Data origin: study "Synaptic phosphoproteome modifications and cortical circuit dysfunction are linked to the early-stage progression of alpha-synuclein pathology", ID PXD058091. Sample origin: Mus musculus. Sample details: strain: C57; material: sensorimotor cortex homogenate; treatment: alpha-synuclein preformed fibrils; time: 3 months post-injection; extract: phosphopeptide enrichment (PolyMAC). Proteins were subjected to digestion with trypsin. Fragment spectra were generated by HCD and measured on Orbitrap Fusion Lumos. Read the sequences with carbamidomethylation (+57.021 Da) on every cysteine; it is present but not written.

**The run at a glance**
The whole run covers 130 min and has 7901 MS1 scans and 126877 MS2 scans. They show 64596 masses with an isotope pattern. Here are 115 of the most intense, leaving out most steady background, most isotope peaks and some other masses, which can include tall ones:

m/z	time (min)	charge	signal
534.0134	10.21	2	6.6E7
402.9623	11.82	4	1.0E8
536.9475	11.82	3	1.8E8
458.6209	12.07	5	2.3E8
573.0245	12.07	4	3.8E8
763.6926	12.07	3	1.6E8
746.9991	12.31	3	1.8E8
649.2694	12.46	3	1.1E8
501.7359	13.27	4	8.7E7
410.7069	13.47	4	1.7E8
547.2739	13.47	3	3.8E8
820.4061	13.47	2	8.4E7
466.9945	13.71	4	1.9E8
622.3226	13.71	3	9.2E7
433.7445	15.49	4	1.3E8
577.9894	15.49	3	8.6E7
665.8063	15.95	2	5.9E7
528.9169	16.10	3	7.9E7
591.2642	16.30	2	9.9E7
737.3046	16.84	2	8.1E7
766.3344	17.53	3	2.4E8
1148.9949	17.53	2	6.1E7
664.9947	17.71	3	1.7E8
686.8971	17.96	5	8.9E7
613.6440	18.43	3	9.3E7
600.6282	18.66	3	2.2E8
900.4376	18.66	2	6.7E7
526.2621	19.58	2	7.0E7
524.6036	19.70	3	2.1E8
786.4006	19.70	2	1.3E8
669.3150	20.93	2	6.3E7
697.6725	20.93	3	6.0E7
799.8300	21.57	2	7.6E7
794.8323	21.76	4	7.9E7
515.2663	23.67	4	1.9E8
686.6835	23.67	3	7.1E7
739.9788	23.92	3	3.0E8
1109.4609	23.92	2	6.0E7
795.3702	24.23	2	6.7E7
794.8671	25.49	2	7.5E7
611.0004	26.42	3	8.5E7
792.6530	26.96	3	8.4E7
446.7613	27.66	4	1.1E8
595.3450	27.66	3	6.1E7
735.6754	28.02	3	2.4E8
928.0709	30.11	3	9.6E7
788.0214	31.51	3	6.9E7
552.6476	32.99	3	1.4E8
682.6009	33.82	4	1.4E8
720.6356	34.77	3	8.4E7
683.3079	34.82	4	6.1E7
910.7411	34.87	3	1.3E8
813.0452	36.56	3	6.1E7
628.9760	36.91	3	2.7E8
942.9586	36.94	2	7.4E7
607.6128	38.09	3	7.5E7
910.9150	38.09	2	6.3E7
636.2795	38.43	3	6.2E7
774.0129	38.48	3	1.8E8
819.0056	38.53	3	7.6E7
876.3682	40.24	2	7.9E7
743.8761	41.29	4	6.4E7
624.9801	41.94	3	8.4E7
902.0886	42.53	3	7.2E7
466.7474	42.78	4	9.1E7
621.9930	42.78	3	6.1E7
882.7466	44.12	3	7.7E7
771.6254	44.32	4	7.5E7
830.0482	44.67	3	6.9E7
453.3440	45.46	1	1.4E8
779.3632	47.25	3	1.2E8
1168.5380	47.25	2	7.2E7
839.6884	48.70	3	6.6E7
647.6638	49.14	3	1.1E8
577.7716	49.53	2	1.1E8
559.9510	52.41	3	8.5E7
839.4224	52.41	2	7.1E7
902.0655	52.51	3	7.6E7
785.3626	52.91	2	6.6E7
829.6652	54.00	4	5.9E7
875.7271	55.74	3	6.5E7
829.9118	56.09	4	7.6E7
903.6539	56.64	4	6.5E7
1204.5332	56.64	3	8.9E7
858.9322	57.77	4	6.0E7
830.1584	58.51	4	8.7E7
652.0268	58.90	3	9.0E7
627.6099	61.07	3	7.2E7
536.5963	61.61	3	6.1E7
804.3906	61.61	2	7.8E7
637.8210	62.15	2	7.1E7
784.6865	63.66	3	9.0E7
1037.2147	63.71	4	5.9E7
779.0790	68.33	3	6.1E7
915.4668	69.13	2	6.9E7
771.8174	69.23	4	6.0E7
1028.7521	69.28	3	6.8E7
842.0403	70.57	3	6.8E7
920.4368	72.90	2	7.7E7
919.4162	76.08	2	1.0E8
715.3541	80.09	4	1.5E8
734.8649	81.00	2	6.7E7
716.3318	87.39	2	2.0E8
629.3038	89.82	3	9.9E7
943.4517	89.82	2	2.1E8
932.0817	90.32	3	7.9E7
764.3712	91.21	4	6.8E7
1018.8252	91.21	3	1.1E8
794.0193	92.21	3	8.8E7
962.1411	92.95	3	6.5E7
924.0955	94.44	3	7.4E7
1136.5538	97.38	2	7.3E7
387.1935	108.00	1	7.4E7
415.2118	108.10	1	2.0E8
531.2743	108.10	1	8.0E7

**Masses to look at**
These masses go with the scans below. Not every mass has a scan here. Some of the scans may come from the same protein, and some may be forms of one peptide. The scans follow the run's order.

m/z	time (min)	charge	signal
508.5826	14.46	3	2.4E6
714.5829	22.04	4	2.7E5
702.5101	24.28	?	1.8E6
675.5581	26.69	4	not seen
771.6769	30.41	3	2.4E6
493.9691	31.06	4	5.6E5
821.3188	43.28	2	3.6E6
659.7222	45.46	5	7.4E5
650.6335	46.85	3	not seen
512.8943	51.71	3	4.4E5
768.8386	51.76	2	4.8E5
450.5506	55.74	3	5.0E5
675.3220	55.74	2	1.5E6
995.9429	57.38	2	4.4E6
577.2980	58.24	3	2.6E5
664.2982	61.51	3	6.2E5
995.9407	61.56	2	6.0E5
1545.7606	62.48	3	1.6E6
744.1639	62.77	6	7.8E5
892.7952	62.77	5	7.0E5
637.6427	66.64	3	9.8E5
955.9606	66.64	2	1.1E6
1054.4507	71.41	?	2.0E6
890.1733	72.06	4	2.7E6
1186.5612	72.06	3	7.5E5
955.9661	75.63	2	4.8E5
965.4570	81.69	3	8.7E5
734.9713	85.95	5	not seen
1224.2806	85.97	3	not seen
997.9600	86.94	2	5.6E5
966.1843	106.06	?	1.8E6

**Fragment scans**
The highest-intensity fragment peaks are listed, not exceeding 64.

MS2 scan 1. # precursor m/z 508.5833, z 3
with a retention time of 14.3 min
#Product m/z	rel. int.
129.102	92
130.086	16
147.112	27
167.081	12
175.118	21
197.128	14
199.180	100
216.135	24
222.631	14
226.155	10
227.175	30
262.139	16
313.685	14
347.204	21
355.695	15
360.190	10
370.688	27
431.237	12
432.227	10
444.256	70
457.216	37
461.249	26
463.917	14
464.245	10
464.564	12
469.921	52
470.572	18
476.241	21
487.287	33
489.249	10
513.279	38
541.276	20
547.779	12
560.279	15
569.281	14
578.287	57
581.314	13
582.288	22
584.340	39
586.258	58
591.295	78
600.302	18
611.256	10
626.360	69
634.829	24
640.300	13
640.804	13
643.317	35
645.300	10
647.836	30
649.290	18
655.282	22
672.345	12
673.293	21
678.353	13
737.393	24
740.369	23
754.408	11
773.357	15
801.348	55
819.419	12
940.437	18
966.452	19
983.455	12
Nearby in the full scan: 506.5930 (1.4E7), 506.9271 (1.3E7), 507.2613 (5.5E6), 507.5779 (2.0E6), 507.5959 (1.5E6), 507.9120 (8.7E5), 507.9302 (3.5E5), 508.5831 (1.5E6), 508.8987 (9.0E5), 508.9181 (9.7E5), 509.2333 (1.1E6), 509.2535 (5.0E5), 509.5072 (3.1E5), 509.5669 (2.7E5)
Interpretation: LLSKDDTS[Phospho]PPKDK (confidence 85%); or LLSKDDT[Phospho]SPPKDK (confidence 10%)
From: Rho GTPase-activating protein 21 (Arhgap21, Q6DFV3)
Peak annotations for the first candidate: 147.112 [y1], 262.139 [y2], 487.287 [y4], 584.340 [y5], 649.290 [y11(2+)], 227.175 [b2], 129.102 [y1-18], 130.086 [y1-17], 754.408 [y7-98], 600.302 [y11-98(2+)], 199.180 [a2]

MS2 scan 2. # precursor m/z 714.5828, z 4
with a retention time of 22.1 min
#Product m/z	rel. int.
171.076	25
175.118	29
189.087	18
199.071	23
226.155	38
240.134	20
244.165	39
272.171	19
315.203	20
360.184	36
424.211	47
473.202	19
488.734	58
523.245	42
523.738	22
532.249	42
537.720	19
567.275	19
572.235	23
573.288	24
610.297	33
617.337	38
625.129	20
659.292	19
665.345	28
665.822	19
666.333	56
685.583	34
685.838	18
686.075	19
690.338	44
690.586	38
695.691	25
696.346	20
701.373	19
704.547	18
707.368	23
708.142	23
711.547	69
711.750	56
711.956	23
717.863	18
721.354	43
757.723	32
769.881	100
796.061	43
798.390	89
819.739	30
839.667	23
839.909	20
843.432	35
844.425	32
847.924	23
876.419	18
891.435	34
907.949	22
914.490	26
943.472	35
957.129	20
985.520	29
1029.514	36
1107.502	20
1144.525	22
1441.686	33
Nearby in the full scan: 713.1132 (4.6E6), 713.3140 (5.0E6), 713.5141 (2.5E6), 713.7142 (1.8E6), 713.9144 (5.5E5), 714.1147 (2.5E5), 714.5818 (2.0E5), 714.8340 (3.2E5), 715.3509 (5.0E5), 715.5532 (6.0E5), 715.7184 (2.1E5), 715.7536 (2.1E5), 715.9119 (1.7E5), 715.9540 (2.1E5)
Interpretation: RQLS[Phospho]HDQESVGPPSLDGQHSSKTER (confidence 99%)
From: Rho GTPase-activating protein 21 (Arhgap21, Q6DFV3)
Peak annotations: 175.118 [y1], 707.368 [y6], 844.425 [y7], 1029.514 [y9], 1144.525 [y10], 1441.686 [y13], 721.354 [y13(2+)], 769.881 [y14(2+)], 798.390 [y15(2+)], 847.924 [y16(2+)], 891.435 [y17(2+)], 473.202 [b7(2+)], 537.720 [b8(2+)], 690.338 [y6-17], 360.184 [b6-98(2+)], 424.211 [b7-98(2+)], 488.734 [b8-98(2+)], 532.249 [b9-98(2+)], 572.235 [b9-18(2+)], 610.297 [b11-98(2+)], 567.275 [int(PPSLDG)]

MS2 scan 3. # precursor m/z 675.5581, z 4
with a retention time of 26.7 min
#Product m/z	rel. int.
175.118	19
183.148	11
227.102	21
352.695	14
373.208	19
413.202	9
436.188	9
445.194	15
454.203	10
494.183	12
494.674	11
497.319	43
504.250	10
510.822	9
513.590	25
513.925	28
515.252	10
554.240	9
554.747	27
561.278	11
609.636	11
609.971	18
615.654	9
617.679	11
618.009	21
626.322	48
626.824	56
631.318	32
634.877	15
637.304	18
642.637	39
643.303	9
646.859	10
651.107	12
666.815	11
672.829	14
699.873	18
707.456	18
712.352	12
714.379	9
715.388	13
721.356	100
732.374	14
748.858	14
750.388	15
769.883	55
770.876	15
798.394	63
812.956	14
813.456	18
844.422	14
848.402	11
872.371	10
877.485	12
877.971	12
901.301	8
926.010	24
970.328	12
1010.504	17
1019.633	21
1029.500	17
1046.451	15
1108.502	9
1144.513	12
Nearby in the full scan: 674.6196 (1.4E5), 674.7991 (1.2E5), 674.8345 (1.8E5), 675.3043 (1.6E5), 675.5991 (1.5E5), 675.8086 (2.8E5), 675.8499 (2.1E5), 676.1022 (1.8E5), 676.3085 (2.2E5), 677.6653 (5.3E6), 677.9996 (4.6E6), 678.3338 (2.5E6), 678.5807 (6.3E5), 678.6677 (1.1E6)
Compared with scan 2, this peptide measures about 156.10 Da lighter. Recurring here: scan 2's y1, y7, y9, y10, y13(2+), y14(2+) and y15(2+).
Interpretation: QLS[Phospho]HDQESVGPPSLDGQHSSKTER (confidence 70%); or QLSHDQES[Phospho]VGPPSLDGQHSSKTER (confidence 20%)
From: Rho GTPase-activating protein 21 (Arhgap21, Q6DFV3)
Peak annotations for the first candidate: 175.118 [y1], 844.422 [y7], 1029.500 [y9], 515.252 [y9(2+)], 1144.513 [y10], 672.829 [y12(2+)], 721.356 [y13(2+)], 769.883 [y14(2+)], 513.590 [y14(3+)], 798.394 [y15(2+)], 712.352 [y13-18(2+)], 901.301 [b7-17], 454.203 [b8-98(2+)], 494.183 [b8-18(2+)], 494.674 [b8-17(2+)], 413.202 [int(PSLD)], 513.925 [y14(3+) 13C]

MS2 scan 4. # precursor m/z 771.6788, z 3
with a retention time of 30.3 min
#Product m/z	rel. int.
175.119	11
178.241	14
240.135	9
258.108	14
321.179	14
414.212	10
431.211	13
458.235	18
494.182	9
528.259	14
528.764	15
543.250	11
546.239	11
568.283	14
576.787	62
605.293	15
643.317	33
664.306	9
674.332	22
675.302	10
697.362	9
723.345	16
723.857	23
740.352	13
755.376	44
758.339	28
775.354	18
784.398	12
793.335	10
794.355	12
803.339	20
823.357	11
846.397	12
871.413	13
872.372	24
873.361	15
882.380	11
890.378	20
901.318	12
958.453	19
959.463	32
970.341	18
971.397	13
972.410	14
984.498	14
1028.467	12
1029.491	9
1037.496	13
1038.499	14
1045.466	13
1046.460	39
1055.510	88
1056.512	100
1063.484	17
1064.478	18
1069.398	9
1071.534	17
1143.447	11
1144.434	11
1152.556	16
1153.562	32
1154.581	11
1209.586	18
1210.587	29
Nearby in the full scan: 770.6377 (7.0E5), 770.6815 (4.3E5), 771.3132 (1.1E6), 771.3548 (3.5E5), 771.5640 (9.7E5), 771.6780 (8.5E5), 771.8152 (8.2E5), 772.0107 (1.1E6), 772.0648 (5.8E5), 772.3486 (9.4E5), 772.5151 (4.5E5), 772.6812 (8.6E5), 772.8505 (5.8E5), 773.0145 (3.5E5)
Interpretation: QLS[Phospho]HDQESVGPPSLDGQHSSK (confidence 70%); or QLSHDQES[Phospho]VGPPSLDGQHSSK (confidence 20%)
From: Rho GTPase-activating protein 21 (Arhgap21, Q6DFV3)
Peak annotations for the first candidate: 321.179 [y3], 458.235 [y4], 643.317 [y6], 758.339 [y7], 871.413 [y8], 958.453 [y9], 1055.510 [y10], 528.259 [y10(2+)], 1152.556 [y11], 576.787 [y11(2+)], 1209.586 [y12], 605.293 [y12(2+)], 568.283 [y5-18], 1037.496 [y10-18], 1038.499 [y10-17], 901.318 [b7-17], 494.182 [b8-18(2+)], 1063.484 [b10-98], 1143.447 [b10-18], 1144.434 [b10-17], 528.764 [y10(2+) 13C], 1056.512 [y10 13C], 1064.478 [b10-98 13C]

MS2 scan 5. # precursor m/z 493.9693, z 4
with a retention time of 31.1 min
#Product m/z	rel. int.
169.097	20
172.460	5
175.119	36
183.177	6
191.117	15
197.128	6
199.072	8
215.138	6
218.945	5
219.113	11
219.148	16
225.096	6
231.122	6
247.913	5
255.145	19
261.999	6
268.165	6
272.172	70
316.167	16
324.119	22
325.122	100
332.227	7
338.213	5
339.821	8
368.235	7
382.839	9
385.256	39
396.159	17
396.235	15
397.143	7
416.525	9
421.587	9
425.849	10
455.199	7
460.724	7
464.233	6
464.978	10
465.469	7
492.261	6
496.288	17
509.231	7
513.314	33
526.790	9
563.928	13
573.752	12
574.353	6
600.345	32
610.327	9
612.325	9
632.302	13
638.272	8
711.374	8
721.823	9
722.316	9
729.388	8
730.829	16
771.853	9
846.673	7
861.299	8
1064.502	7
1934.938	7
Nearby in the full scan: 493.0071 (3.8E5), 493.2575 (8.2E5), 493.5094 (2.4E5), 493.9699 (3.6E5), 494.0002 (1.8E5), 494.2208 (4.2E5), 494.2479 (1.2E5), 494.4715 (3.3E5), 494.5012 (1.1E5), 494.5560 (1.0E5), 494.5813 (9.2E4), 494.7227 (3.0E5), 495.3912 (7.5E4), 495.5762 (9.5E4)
Interpretation: PAFVGSHDHS[Phospho]EESQLPR (confidence 65%); or PAFVGS[Phospho]HDHSEESQLPR (confidence 35%)
From: Dickkopf-related protein 3 (Dkk3, Q9QUN9)
Peak annotations for the first candidate: 175.119 [y1], 272.172 [y2], 385.256 [y3], 513.314 [y4], 600.345 [y5], 729.388 [y6], 169.097 [b2], 316.167 [b3], 255.145 [y2-17], 496.288 [y4-17], 711.374 [y6-18], 464.233 [y8-98(2+)], 1064.502 [y9-98], 730.829 [y13-98(2+)], 509.231 [b10-98(2+)], 573.752 [b11-98(2+)], 638.272 [b12-98(2+)], 191.117 [int(AF-28)], 219.113 [int(AF)], 225.096 [int(SH)], 397.143 [int(GSHD)]

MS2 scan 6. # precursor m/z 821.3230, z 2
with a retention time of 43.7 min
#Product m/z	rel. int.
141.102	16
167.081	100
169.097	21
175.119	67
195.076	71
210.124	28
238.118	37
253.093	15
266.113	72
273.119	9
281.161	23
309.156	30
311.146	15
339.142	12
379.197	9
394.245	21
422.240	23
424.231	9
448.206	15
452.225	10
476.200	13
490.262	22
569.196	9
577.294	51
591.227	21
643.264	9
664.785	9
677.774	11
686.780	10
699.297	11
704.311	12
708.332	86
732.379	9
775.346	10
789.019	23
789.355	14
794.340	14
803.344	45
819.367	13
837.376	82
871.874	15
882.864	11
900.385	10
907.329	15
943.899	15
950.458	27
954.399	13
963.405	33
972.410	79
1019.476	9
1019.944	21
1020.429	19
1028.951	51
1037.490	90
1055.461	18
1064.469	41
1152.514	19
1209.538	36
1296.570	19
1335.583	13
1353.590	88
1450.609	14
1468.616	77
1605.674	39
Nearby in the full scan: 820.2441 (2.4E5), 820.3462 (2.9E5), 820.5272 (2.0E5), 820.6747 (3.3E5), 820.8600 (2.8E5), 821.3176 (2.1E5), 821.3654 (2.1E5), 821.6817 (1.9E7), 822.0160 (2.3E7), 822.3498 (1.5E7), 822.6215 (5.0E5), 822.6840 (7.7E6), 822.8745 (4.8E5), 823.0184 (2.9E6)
Interpretation: unassigned

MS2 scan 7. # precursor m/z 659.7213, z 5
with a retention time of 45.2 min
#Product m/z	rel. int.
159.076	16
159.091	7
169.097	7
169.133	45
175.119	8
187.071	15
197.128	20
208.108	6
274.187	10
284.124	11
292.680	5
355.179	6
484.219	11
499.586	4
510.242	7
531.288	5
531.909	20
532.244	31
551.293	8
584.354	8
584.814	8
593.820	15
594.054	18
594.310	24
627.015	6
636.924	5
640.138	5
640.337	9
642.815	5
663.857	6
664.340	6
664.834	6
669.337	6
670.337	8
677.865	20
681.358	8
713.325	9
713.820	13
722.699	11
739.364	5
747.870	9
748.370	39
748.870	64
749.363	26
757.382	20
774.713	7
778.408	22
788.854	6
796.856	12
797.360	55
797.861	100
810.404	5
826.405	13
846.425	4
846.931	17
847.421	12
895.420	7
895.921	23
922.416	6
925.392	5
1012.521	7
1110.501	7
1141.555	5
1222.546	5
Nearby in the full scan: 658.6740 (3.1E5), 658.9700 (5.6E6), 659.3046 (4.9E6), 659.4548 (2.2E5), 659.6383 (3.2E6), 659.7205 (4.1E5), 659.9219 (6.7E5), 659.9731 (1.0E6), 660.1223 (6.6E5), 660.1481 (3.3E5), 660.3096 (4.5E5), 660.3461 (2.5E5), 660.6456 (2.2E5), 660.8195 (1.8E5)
Interpretation: ARPPEPRPPSTPAPPVRDSCSS[Phospho]PPSLNYGK (confidence 50%); or ARPPEPRPPSTPAPPVRDSCS[Phospho]SPPSLNYGK (confidence 25%); or ARPPEPRPPSTPAPPVRDS[Phospho]CSSPPSLNYGK (confidence 15%)
From: Protein Shroom2 (Shroom2, A2ALU4)
Peak annotations for the first candidate: 681.358 [y6], 778.408 [y7], 551.293 [b5], 593.820 [b11(2+)], 677.865 [b13(2+)], 722.699 [b20(3+)], 584.814 [b11-18(2+)]

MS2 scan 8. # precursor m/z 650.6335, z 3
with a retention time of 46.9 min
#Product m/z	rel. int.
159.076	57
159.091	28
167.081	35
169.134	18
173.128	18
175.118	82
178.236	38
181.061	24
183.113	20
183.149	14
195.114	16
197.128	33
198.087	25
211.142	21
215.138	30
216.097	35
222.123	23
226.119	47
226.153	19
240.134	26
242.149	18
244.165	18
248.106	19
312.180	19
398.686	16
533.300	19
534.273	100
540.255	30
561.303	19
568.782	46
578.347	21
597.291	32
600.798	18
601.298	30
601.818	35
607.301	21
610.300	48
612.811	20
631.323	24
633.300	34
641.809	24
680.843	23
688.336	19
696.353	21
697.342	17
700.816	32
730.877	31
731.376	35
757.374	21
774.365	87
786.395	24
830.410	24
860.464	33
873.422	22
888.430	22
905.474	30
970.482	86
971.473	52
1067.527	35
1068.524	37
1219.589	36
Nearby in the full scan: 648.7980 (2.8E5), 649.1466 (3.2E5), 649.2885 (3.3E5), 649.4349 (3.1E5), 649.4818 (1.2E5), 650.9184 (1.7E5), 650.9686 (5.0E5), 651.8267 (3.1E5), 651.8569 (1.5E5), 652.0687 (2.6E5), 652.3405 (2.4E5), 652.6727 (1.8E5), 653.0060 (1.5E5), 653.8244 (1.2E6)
Interpretation: SASQGALTS[Phospho]PPVSFNNHR (confidence 95%)
From: Rho GTPase-activating protein 21 (Arhgap21, Q6DFV3)
Peak annotations: 175.118 [y1], 312.180 [y2], 540.255 [y4], 774.365 [y6], 873.422 [y7], 970.482 [y8], 1067.527 [y9], 534.273 [y9(2+)], 159.076 [b2], 568.782 [y10-98(2+)], 597.291 [b7-18], 242.149 [int(GAL)], 1068.524 [y9 13C]

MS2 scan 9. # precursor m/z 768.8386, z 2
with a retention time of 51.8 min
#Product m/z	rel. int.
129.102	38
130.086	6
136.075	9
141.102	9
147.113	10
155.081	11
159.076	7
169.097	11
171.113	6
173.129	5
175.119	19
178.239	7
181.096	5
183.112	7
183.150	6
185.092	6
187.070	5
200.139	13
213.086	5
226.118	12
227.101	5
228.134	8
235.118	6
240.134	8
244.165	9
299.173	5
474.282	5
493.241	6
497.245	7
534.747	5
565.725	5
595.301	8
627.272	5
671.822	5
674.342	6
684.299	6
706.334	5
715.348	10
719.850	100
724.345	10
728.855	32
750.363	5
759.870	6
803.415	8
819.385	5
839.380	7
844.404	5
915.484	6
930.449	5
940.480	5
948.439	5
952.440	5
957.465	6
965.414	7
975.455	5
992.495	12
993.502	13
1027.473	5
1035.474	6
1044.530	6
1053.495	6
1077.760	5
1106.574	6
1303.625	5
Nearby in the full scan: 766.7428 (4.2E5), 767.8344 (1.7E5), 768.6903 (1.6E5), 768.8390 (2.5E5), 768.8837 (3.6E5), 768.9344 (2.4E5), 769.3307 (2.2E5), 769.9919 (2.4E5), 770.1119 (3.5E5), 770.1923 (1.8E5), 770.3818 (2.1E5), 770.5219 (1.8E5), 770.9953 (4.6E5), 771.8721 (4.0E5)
Interpretation: VAFRGS[Phospho]DEIFCR (confidence 99%)
From: Rap guanine nucleotide exchange factor-like 1 (Rapgefl1, Q68EF8)
Peak annotations: 175.119 [y1], 595.301 [y4], 724.345 [y5], 171.113 [b2], 474.282 [b4], 706.334 [y5-18], 965.414 [y8-98], 715.348 [b7-98], 719.850 [p-98(2+)]

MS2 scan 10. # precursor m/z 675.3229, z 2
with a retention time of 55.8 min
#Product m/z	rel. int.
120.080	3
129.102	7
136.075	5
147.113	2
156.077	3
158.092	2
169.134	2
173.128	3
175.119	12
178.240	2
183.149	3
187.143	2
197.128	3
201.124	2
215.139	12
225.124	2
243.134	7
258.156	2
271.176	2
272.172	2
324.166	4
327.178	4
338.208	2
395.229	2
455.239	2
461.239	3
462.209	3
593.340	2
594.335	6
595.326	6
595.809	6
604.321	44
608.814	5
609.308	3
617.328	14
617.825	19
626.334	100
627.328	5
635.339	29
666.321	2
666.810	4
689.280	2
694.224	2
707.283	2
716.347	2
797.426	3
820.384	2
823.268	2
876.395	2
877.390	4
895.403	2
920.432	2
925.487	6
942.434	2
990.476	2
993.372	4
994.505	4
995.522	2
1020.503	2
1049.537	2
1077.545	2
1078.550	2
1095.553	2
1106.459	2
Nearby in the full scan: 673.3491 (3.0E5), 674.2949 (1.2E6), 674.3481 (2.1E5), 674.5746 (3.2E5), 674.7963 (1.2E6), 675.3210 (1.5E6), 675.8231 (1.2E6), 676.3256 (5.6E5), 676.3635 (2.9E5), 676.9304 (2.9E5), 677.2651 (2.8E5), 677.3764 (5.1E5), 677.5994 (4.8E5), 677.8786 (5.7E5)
Interpretation: RTS[Phospho]QGFGFTLR (confidence 98%)
From: Rho GTPase-activating protein 21 (Arhgap21, Q6DFV3)
Peak annotations: 175.119 [y1], 593.340 [y5], 797.426 [y7], 925.487 [y8], 258.156 [b2], 158.092 [y1-17], 271.176 [y2-17], 994.505 [y9-98], 1095.553 [y10-98], 327.178 [b3-98], 455.239 [b4-98], 716.347 [b7-98], 1077.545 [b10-98], 626.334 [p-98(2+)], 666.321 [p-18(2+)], 666.810 [p-17(2+)], 120.080 [F immonium], 1078.550 [b10-98 13C]

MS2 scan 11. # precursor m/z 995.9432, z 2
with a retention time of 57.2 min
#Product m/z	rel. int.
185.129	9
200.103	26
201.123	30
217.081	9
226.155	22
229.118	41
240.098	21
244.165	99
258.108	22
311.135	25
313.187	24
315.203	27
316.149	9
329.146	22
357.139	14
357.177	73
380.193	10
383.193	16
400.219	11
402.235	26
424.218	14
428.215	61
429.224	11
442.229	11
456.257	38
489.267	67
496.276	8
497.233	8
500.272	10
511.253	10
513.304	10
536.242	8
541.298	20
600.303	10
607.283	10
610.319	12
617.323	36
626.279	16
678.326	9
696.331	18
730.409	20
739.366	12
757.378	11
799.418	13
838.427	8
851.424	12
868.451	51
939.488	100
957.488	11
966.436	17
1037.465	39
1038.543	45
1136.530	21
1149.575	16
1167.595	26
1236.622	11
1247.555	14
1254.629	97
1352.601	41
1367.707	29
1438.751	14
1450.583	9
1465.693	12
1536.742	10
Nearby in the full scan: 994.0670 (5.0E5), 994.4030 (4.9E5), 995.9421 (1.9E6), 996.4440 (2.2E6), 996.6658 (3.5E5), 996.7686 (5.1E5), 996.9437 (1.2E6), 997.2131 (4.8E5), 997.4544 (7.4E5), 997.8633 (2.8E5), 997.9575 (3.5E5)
Interpretation: VEQALSEVAS[Phospho]S[Phospho]LQSSAPK (confidence 99%)
From: Tetratricopeptide repeat protein 7B (Ttc7b, E9Q6P5)
Peak annotations: 244.165 [y2], 315.203 [y3], 402.235 [y4], 489.267 [y5], 617.323 [y6], 730.409 [y7], 1450.583 [y13], 229.118 [b2], 357.177 [b3], 428.215 [b4], 541.298 [b5], 757.378 [b7], 226.155 [y2-18], 600.303 [y6-17], 966.436 [y9-98], 1037.465 [y10-98], 1136.530 [y11-98], 1352.601 [y13-98], 1465.693 [y14-98], 1536.742 [y15-98], 610.319 [b6-18], 739.366 [b7-18], 838.427 [b8-18], 201.123 [a2], 400.219 [a4], 513.304 [a5], 185.129 [int(AL)], 200.103 [int(QA)], 217.081 [int(SE)], 240.098 [int(EQ-18)], 258.108 [int(EQ)], 311.135 [int(EQA-18)], 313.187 [int(QAL)], 316.149 [int(SEV)], 329.146 [int(EQA)], 442.229 [int(EQAL)]

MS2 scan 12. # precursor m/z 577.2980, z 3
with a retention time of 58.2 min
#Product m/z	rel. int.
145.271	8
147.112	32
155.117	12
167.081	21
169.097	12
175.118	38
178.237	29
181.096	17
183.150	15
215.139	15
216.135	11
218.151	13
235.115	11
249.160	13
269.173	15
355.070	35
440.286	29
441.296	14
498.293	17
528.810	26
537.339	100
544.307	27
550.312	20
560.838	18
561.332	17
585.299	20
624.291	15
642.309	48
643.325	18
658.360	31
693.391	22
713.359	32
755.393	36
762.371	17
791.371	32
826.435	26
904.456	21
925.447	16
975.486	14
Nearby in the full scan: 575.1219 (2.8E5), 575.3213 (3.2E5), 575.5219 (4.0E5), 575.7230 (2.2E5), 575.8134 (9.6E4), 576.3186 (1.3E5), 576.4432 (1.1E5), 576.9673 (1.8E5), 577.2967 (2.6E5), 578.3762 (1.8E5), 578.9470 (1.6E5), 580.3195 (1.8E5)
Interpretation: LPAGSSELALSS[Phospho]PPPVK (confidence 60%); or LPAGSSELALS[Phospho]SPPPVK (confidence 30%)
From: Regulator of G-protein signaling 12 (Rgs12, Q8CGE9)
Peak annotations for the first candidate: 147.112 [y1], 440.286 [y4], 537.339 [y5], 269.173 [y5(2+)], 791.371 [y7], 904.456 [y8], 975.486 [y9], 642.309 [b7], 755.393 [b8], 826.435 [b9], 693.391 [y7-98], 624.291 [b7-18], 183.150 [a2], 169.097 [int(PA)]

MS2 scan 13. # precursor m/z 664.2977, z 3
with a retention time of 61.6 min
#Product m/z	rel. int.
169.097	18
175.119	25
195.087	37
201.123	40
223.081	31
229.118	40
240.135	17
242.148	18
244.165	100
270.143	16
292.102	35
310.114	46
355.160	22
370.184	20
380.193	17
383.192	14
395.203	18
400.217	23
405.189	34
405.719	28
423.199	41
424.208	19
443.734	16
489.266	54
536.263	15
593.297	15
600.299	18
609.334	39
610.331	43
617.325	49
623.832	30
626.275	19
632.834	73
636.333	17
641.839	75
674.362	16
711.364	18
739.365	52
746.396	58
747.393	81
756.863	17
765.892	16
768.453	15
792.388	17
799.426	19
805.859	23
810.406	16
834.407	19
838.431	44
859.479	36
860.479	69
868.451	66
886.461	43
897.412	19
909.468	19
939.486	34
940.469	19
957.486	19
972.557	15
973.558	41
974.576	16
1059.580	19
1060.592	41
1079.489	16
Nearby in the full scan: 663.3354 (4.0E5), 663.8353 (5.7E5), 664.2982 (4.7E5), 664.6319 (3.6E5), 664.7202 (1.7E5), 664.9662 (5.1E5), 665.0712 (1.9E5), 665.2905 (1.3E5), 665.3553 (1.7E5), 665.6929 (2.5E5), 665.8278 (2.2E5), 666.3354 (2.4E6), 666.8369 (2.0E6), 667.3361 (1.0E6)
Same neutral mass as scan 11, at another charge, but 4 min later. A modification may sit on another residue here, which would move the fragments between the two sites. Shared peaks include that scan's b2, y2, y5 and y6.
Interpretation: VEQALS[Phospho]EVASS[Phospho]LQSSAPK (confidence 98%)
From: Tetratricopeptide repeat protein 7B (Ttc7b, E9Q6P5)
Peak annotations: 244.165 [y2], 489.266 [y5], 617.325 [y6], 897.412 [y8], 229.118 [b2], 600.299 [y6-17], 799.426 [y8-98], 400.217 [y8-98(2+)], 886.461 [y9-98], 443.734 [y9-98(2+)], 739.365 [b7-98], 838.431 [b8-98], 909.468 [b9-98], 201.123 [a2]

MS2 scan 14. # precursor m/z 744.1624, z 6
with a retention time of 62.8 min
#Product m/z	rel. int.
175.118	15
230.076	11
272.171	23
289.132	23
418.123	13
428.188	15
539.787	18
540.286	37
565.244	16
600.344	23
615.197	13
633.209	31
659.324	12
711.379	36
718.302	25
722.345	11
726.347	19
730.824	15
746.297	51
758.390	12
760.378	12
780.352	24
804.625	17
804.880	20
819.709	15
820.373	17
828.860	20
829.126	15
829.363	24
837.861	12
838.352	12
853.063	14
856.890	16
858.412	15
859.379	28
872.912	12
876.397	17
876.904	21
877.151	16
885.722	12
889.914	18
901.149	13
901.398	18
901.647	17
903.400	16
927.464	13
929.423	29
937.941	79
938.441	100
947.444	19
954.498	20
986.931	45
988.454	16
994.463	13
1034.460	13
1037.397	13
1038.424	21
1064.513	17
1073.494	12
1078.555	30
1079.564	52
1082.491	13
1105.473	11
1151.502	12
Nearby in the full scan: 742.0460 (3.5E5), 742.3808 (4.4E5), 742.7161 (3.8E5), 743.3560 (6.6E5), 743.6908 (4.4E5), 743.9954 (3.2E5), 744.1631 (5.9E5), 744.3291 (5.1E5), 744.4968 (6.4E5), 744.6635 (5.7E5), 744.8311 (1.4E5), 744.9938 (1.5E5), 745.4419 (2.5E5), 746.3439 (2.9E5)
Interpretation: CPCASGLLCQPHSHSLVYMCKPAFVGSHDHS[Phospho]EESQLPR selected as M+1 (confidence 60%); or CPCASGLLCQPHSHSLVYMCKPAFVGSHDHSEES[Phospho]QLPR selected as M+1 (confidence 25%)
From: Dickkopf-related protein 3 (Dkk3, Q9QUN9)
Peak annotations for the first candidate: 175.118 [y1], 272.171 [y2], 600.344 [y5], 829.363 [y14(2+)], 986.931 [y17(2+)], 418.123 [b3], 633.209 [b6], 746.297 [b7], 859.379 [b8], 903.400 [b16(2+)], 1034.460 [b18(2+)], 885.722 [b23(3+)], 711.379 [y6-18], 927.464 [y8-98], 1064.513 [y9-98], 730.824 [y13-98(2+)], 780.352 [y14-98(2+)], 937.941 [y17-98(2+)], 615.197 [b6-18], 837.861 [b15-18(2+)], 838.352 [b15-17(2+)], 718.302 [a7], 659.324 [int(PHSHSL)], 938.441 [y17-98(2+) 13C]

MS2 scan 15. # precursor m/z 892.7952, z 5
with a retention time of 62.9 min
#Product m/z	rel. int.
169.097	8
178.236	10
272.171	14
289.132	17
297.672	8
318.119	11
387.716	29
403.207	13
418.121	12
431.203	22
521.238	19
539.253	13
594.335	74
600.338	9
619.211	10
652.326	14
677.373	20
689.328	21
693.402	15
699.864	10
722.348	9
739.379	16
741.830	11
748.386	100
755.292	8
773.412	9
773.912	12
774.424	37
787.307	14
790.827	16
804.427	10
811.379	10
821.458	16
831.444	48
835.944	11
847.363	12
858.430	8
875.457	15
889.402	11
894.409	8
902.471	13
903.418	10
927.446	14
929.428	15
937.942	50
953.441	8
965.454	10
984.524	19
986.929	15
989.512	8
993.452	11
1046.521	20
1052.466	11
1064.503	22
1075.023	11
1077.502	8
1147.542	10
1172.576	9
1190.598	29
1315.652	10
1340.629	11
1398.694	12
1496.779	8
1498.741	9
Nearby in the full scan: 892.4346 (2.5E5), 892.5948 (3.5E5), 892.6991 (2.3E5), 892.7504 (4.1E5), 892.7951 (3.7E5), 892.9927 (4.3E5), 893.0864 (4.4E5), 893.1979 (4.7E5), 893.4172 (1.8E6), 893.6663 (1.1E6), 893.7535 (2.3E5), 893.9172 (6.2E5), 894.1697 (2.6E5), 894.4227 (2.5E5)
Interpretation: CPCASGLLCQPHSHSLVYMCKPAFVGSHDHS[Phospho]EESQLPR selected as M+1 (confidence 55%)
From: Dickkopf-related protein 3 (Dkk3, Q9QUN9), if the peptide is right
Peak annotations: 272.171 [y2], 858.430 [y7], 986.929 [y17(2+)], 418.121 [b3], 927.446 [y8-98], 1064.503 [y9-98], 937.942 [y17-98(2+)]

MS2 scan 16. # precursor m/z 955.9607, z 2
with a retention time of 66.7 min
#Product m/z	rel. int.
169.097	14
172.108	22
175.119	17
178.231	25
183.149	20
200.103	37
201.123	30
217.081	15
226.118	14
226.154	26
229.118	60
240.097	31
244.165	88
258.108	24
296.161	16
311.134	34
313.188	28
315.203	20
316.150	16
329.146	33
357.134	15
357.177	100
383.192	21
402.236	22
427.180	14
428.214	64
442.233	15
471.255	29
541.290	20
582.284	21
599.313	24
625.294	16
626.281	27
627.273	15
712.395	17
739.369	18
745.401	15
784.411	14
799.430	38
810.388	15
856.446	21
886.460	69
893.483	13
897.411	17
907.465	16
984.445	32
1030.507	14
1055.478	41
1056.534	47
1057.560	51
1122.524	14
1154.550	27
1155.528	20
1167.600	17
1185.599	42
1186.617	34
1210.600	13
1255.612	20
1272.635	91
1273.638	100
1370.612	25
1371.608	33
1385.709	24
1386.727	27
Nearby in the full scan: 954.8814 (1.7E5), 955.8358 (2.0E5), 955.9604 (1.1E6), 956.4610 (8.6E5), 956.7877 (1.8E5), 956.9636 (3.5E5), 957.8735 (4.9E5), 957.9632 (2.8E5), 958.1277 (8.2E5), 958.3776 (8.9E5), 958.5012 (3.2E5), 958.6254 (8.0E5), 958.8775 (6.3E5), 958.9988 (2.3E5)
Compared with scan 13, this peptide measures about 79.96 Da lighter. Recurring here: that scan's b2, y2 and y8.
Interpretation: VEQALSEVASSLQS[Phospho]SAPK (confidence 95%); or VEQALSEVASSLQSS[Phospho]APK (confidence 5%)
From: Tetratricopeptide repeat protein 7B (Ttc7b, E9Q6P5)
Peak annotations for the first candidate: 244.165 [y2], 315.203 [y3], 402.236 [y4], 810.388 [y7], 897.411 [y8], 984.445 [y9], 1055.478 [y10], 1154.550 [y11], 1370.612 [y13], 229.118 [b2], 357.177 [b3], 428.214 [b4], 541.290 [b5], 856.446 [b8], 226.154 [y2-18], 471.255 [y5-98], 599.313 [y6-98], 712.395 [y7-98], 799.430 [y8-98], 886.460 [y9-98], 1185.599 [y12-98], 1272.635 [y13-98], 1385.709 [y14-98], 739.369 [b7-18], 201.123 [a2], 169.097 [int(AP)], 172.108 [int(QA-28)], 200.103 [int(QA)], 217.081 [int(SE)], 240.097 [int(EQ-18)], 258.108 [int(EQ)], 311.134 [int(EQA-18)], 313.188 [int(QAL)], 316.150 [int(SEV)], 329.146 [int(EQA)], 442.233 [int(EQAL)], 1273.638 [y13-98 13C], 1371.608 [y13 13C]

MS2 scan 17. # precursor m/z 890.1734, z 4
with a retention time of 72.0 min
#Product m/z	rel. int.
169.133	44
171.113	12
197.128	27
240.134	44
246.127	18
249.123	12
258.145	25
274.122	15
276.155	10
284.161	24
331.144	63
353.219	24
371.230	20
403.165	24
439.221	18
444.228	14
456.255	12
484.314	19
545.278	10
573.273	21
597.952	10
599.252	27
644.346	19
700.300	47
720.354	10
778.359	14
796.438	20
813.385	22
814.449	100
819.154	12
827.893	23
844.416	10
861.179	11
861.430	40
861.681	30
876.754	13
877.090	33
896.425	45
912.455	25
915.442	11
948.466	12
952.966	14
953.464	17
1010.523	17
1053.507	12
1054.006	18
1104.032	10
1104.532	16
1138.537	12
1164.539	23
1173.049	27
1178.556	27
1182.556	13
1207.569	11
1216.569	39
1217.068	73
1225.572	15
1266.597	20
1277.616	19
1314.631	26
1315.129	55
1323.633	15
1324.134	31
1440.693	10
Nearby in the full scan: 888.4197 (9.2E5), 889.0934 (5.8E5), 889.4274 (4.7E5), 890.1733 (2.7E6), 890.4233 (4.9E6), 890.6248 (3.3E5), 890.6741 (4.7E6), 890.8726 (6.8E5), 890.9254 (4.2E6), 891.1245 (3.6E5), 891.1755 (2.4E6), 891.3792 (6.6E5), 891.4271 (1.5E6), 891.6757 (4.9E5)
Interpretation: GLCLEKLPVSSS[Phospho]TSNLHVDREQDVITCYEK (confidence 60%); or GLCLEKLPVS[Phospho]SSTSNLHVDREQDVITCYEK (confidence 15%); or GLCLEKLPVSS[Phospho]STSNLHVDREQDVITCYEK (confidence 15%); or GLCLEKLPVSSST[Phospho]SNLHVDREQDVITCYEK (confidence 5%)
From: Tetratricopeptide repeat protein 7B (Ttc7b, E9Q6P5)
Peak annotations for the first candidate: 276.155 [y2], 439.221 [y3], 599.252 [y4], 700.300 [y5], 813.385 [y6], 912.455 [y7], 1440.693 [y11], 778.359 [y12(2+)], 827.893 [y13(2+)], 896.425 [y14(2+)], 597.952 [y14(3+)], 952.966 [y15(2+)], 1053.507 [y17(2+)], 1104.032 [y18(2+)], 171.113 [b2], 331.144 [b3], 444.228 [b4], 573.273 [b5], 814.449 [b7], 456.255 [b8(2+)], 844.416 [b22(3+)], 1323.633 [b23(2+)], 953.464 [b25(3+)], 258.145 [y2-18], 1138.537 [y19-98(2+)], 1225.572 [y21-98(2+)], 796.438 [b7-18], 1010.523 [b19-98(2+)], 1314.631 [b23-18(2+)], 545.278 [a5], 169.133 [int(PV-28)], 197.128 [int(PV)], 246.127 [int(LC-28)], 274.122 [int(LC)], 284.161 [int(PVS)], 353.219 [int(LEK-18)], 371.230 [int(LEK)], 403.165 [int(CLE)], 484.314 [int(LEKL)], 1054.006 [y17(2+) 13C], 1104.532 [y18(2+) 13C], 1315.129 [b23-18(2+) 13C], 1324.134 [b23(2+) 13C]

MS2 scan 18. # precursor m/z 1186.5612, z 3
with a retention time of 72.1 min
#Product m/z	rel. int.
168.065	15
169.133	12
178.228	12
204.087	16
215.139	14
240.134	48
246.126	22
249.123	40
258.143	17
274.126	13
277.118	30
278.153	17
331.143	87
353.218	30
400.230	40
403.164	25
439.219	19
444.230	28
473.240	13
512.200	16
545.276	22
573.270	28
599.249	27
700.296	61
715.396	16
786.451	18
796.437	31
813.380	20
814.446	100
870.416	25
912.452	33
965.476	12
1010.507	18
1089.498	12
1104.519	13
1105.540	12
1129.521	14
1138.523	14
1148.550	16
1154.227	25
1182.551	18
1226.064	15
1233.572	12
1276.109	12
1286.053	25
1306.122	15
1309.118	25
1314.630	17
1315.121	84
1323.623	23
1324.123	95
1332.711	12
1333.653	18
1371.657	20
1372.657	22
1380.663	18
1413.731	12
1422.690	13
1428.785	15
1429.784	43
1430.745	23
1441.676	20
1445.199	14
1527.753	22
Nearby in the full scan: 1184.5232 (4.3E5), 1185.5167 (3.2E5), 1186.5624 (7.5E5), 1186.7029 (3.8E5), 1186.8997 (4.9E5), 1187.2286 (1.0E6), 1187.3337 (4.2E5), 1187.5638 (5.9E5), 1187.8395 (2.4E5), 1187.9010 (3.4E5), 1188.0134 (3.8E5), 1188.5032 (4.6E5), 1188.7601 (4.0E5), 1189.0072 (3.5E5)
Interpretation: GLCLEKLPVSSS[Phospho]TSNLHVDREQDVITCYEK (confidence 25%); or GLCLEKLPVSSSTS[Phospho]NLHVDREQDVITCYEK (confidence 25%); or GLCLEKLPVS[Phospho]SSTSNLHVDREQDVITCYEK (confidence 15%); or GLCLEKLPVSSST[Phospho]SNLHVDREQDVITCYEK (confidence 15%)
From: Tetratricopeptide repeat protein 7B (Ttc7b, E9Q6P5), if the peptide is right
Peak annotations for the first candidate: 439.219 [y3], 599.249 [y4], 700.296 [y5], 813.380 [y6], 912.452 [y7], 331.143 [b3], 444.230 [b4], 573.270 [b5], 814.446 [b7], 1323.623 [b23(2+)], 258.143 [y2-18], 796.437 [b7-18], 1010.507 [b19-98(2+)], 545.276 [a5], 786.451 [a7], 403.164 [int(CLE)]

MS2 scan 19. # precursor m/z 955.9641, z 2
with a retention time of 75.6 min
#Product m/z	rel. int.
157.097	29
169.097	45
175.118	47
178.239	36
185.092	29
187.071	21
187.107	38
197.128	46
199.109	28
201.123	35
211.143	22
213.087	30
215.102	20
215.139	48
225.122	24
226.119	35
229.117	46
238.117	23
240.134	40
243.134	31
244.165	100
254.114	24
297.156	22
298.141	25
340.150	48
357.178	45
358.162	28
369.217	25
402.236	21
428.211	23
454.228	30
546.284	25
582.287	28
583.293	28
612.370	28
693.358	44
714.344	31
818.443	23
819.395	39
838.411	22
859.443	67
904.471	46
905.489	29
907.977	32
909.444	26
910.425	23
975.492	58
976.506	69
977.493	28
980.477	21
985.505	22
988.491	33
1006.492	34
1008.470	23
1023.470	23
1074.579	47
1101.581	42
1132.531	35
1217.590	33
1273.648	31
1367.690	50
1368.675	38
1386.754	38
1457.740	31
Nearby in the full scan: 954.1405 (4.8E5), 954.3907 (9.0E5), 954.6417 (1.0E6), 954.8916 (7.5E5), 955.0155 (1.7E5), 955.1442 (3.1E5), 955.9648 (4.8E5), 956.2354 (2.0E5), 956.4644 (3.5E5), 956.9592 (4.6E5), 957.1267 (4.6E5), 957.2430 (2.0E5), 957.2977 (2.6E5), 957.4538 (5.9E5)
Same precursor as scan 16, but 9 min later. A modification may sit on another residue here, which would move the fragments between the two sites. The peaks in common include scan 16's b2, b3, b4, y2 and y4.
Interpretation: VEQALS[Phospho]EVASSLQSSAPK (confidence 90%)
From: Tetratricopeptide repeat protein 7B (Ttc7b, E9Q6P5)
Peak annotations: 244.165 [y2], 402.236 [y4], 904.471 [y9], 975.492 [y10], 1074.579 [y11], 229.117 [b2], 357.178 [b3], 428.211 [b4], 693.358 [y14-98(2+)], 340.150 [b3-17], 201.123 [a2]

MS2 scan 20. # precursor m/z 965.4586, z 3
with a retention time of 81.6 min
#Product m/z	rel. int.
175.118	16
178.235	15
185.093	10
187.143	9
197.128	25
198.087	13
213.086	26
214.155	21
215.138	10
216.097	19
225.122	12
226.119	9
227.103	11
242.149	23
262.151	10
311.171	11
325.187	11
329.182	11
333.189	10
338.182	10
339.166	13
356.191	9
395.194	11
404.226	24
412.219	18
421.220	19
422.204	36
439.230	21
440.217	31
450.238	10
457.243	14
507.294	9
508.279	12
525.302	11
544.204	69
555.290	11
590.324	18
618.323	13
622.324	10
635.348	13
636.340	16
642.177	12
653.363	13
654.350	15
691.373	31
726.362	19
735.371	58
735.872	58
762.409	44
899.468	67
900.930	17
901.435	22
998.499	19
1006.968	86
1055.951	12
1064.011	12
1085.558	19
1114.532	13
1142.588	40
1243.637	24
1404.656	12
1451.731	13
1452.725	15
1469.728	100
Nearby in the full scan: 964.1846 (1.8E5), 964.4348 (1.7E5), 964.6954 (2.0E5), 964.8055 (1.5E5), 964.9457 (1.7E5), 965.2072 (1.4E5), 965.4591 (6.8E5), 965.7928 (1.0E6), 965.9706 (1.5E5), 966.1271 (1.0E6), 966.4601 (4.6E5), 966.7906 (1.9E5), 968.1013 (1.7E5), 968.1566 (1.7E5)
Interpretation: QLNTITLPDFS[Phospho]DPETGSVHATSVAASR (confidence 99%)
From: Tetratricopeptide repeat protein 7B (Ttc7b, E9Q6P5)
Peak annotations: 175.118 [y1], 262.151 [y2], 333.189 [y3], 404.226 [y4], 590.324 [y6], 691.373 [y7], 762.409 [y8], 899.468 [y9], 450.238 [y9(2+)], 1085.558 [y11], 1142.588 [y12], 1243.637 [y13], 622.324 [y13(2+)], 1469.728 [y15], 735.371 [y15(2+)], 1055.951 [y20(2+)], 242.149 [b2], 356.191 [b3], 457.243 [b4], 1451.731 [y15-18], 726.362 [y15-18(2+)], 900.930 [y18-98(2+)], 1006.968 [y20-98(2+)], 225.122 [b2-17], 338.182 [b3-18], 339.166 [b3-17], 439.230 [b4-18], 440.217 [b4-17], 653.363 [b6-18], 654.350 [b6-17], 214.155 [a2], 185.093 [int(PD-28)], 187.143 [int(TI-28)], 197.128 [int(TI-18)], 198.087 [int(NT-18)], 213.086 [int(PD)], 215.138 [int(TI)], 216.097 [int(NT)], 227.103 [int(PE)], 311.171 [int(LNT-18)], 329.182 [int(LNT)], 642.177 [int(PDFS[Phospho]D)], 735.872 [y15(2+) 13C], 901.435 [y18-98(2+) 13C], 1452.725 [y15-18 13C]

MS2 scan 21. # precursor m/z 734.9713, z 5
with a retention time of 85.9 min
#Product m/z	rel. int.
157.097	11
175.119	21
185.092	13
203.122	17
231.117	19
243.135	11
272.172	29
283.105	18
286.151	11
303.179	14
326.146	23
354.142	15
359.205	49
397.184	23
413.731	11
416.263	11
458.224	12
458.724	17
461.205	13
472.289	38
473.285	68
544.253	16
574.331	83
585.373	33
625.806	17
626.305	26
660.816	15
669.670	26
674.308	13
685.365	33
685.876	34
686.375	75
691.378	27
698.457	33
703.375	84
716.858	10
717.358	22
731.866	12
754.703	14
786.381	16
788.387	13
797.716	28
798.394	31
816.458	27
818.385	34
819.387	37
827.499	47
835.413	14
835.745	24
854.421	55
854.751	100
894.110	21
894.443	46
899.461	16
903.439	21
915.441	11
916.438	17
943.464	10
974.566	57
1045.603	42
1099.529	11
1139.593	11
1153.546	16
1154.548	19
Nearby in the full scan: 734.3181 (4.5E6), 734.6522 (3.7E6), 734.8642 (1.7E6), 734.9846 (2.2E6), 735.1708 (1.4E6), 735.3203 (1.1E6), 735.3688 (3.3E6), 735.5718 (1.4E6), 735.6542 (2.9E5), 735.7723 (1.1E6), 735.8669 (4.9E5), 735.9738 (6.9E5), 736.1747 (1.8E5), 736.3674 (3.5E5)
Interpretation: VMLTNIQNRS[Phospho]PKPGPAPHDQELGFFLETGLQR (confidence 75%); or VMLT[Phospho]NIQNRSPKPGPAPHDQELGFFLETGLQR (confidence 15%)
From: Tetratricopeptide repeat protein 7B (Ttc7b, E9Q6P5)
Peak annotations for the first candidate: 175.119 [y1], 303.179 [y2], 416.263 [y3], 473.285 [y4], 574.331 [y5], 703.375 [y6], 816.458 [y7], 231.117 [b2], 731.866 [b12(2+)], 754.703 [b20(3+)], 797.716 [b21(3+)], 835.413 [b22(3+)], 854.421 [b23(3+)], 903.439 [b24(3+)], 286.151 [y2-17], 685.365 [y6-18], 1139.593 [b10-98], 203.122 [a2], 835.745 [b22(3+) 13C], 854.751 [b23(3+) 13C]

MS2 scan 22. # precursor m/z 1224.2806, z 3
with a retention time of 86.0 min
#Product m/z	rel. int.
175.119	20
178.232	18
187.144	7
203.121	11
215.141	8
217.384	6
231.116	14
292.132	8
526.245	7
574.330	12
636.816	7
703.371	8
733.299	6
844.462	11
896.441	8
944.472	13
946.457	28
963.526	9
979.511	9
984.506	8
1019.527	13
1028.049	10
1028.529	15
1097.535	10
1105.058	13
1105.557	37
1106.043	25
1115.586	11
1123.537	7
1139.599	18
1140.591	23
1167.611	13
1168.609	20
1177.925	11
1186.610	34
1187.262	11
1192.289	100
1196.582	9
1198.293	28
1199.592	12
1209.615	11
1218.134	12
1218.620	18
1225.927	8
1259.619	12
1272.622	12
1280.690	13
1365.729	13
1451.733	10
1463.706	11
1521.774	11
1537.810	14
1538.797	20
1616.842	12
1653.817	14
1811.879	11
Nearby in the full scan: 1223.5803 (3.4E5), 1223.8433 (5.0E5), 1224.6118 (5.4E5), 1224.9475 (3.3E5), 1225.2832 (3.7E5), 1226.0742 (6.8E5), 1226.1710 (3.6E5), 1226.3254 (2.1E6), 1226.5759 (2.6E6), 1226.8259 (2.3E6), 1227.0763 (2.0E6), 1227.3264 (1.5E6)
Interpretation: VMLTNIQNRS[Phospho]PKPGPAPHDQELGFFLETGLQR (confidence 80%); or VMLT[Phospho]NIQNRSPKPGPAPHDQELGFFLETGLQR (confidence 10%)
From: Tetratricopeptide repeat protein 7B (Ttc7b, E9Q6P5)
Peak annotations for the first candidate: 175.119 [y1], 574.330 [y5], 703.371 [y6], 963.526 [y8], 1167.611 [y10], 1280.690 [y11], 1537.810 [y13], 979.511 [y17(2+)], 1105.058 [y20(2+)], 231.116 [b2], 1139.599 [b10-98], 1272.622 [b23-17(2+)], 203.121 [a2], 1218.620 [p-17(3+)]

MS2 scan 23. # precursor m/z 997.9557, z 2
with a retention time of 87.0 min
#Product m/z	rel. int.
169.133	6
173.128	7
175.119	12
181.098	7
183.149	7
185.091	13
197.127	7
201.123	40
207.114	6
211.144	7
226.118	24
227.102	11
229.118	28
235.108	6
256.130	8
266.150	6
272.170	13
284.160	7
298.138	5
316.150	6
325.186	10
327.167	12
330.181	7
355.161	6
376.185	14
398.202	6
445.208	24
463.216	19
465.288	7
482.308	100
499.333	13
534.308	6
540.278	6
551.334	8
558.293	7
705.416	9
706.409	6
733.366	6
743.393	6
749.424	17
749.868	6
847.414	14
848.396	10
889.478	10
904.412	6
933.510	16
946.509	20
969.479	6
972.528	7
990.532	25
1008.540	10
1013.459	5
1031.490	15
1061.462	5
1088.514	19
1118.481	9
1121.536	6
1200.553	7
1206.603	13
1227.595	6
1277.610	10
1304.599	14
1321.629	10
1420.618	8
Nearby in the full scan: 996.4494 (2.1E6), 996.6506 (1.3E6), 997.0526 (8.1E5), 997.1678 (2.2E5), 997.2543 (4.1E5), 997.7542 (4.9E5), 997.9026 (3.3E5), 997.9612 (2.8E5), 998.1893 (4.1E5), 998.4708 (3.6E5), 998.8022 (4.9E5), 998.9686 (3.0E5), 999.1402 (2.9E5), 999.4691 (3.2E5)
Interpretation: DLFSLDSEGPSPTS[Phospho]PPLR (confidence 98%)
From: PAXIP1-associated glutamate-rich protein 1A (Pagr1a, Q99L02)
Peak annotations: 175.119 [y1], 482.308 [y4], 847.414 [y7], 1031.490 [y9], 1088.514 [y10], 1304.599 [y12], 229.118 [b2], 376.185 [b3], 463.216 [b4], 465.288 [y4-17], 551.334 [y5-98], 749.424 [y7-98], 933.510 [y9-98], 990.532 [y10-98], 1206.603 [y12-98], 1321.629 [y13-98], 445.208 [b4-18], 558.293 [b5-18], 201.123 [a2], 183.149 [int(PL-28)], 185.091 [int(PS)], 207.114 [int(FS-28)], 211.144 [int(PL)], 235.108 [int(FS)], 298.138 [int(SLD-18)], 316.150 [int(SLD)]

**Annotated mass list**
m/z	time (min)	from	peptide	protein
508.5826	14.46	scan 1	LLSKDDTS[Phospho]PPKDK (site uncertain)	Arhgap21
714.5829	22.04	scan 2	RQLS[Phospho]HDQESVGPPSLDGQHSSKTER	Arhgap21
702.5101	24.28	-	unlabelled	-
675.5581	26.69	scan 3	QLS[Phospho]HDQESVGPPSLDGQHSSKTER (site uncertain)	Arhgap21
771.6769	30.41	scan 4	QLS[Phospho]HDQESVGPPSLDGQHSSK (site uncertain)	Arhgap21
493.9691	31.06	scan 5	PAFVGSHDHS[Phospho]EESQLPR (site uncertain)	Dkk3
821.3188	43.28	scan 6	unlabelled	-
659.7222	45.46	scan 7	ARPPEPRPPSTPAPPVRDSCSS[Phospho]PPSLNYGK (site uncertain)	Shroom2
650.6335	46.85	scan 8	SASQGALTS[Phospho]PPVSFNNHR	Arhgap21
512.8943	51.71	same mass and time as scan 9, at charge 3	VAFRGS[Phospho]DEIFCR	Rapgefl1
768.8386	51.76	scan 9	VAFRGS[Phospho]DEIFCR	Rapgefl1
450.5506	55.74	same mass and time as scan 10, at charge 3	RTS[Phospho]QGFGFTLR	Arhgap21
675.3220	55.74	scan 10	RTS[Phospho]QGFGFTLR	Arhgap21
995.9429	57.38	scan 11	VEQALSEVAS[Phospho]S[Phospho]LQSSAPK	Ttc7b
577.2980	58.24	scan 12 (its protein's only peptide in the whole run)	LPAGSSELALSS[Phospho]PPPVK (site uncertain)	Rgs12 (rests on one peptide)
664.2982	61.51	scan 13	VEQALS[Phospho]EVASS[Phospho]LQSSAPK	Ttc7b
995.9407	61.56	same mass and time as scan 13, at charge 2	VEQALS[Phospho]EVASS[Phospho]LQSSAPK	Ttc7b
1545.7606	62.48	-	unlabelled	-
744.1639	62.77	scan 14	CPCASGLLCQPHSHSLVYMCKPAFVGSHDHS[Phospho]EESQLPR selected as M+1 (site uncertain)	Dkk3
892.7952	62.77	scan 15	CPCASGLLCQPHSHSLVYMCKPAFVGSHDHS[Phospho]EESQLPR selected as M+1 (uncertain)	Dkk3, if the peptide is right
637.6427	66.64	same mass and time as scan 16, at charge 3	VEQALSEVASSLQS[Phospho]SAPK (site uncertain)	Ttc7b
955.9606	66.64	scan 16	VEQALSEVASSLQS[Phospho]SAPK (site uncertain)	Ttc7b
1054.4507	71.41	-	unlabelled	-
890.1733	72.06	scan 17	GLCLEKLPVSSS[Phospho]TSNLHVDREQDVITCYEK (site uncertain)	Ttc7b
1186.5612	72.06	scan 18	GLCLEKLPVSSS[Phospho]TSNLHVDREQDVITCYEK (only a guess)	Ttc7b, if the peptide is right
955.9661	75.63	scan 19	VEQALS[Phospho]EVASSLQSSAPK	Ttc7b
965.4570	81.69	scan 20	QLNTITLPDFS[Phospho]DPETGSVHATSVAASR	Ttc7b
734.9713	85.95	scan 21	VMLTNIQNRS[Phospho]PKPGPAPHDQELGFFLETGLQR (site uncertain)	Ttc7b
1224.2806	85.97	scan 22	VMLTNIQNRS[Phospho]PKPGPAPHDQELGFFLETGLQR (site uncertain)	Ttc7b
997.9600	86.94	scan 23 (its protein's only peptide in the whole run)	DLFSLDSEGPSPTS[Phospho]PPLR	Pagr1a (rests on one peptide)
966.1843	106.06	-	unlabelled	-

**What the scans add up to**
- Scans 1, 2, 3, 4, 8 and 10: 6 peptides of Rho GTPase-activating protein 21 (Arhgap21, Q6DFV3). These scans cover residues 61-71, 470-487, 848-872 and 1102-1114 of its 1945 residues.
- Scans 5 and 14: 2 peptides of Dickkopf-related protein 3 (Dkk3, Q9QUN9). These scans cover residues 265-302 of its 349 residues. Scan 15 may belong here too.
- Scans 11, 13, 16, 17, 19, 20, 21 and 22: 4 peptides of Tetratricopeptide repeat protein 7B (Ttc7b, E9Q6P5). These scans cover residues 149-178, 193-224 and 641-685 of its 843 residues. Scan 18 may belong here too.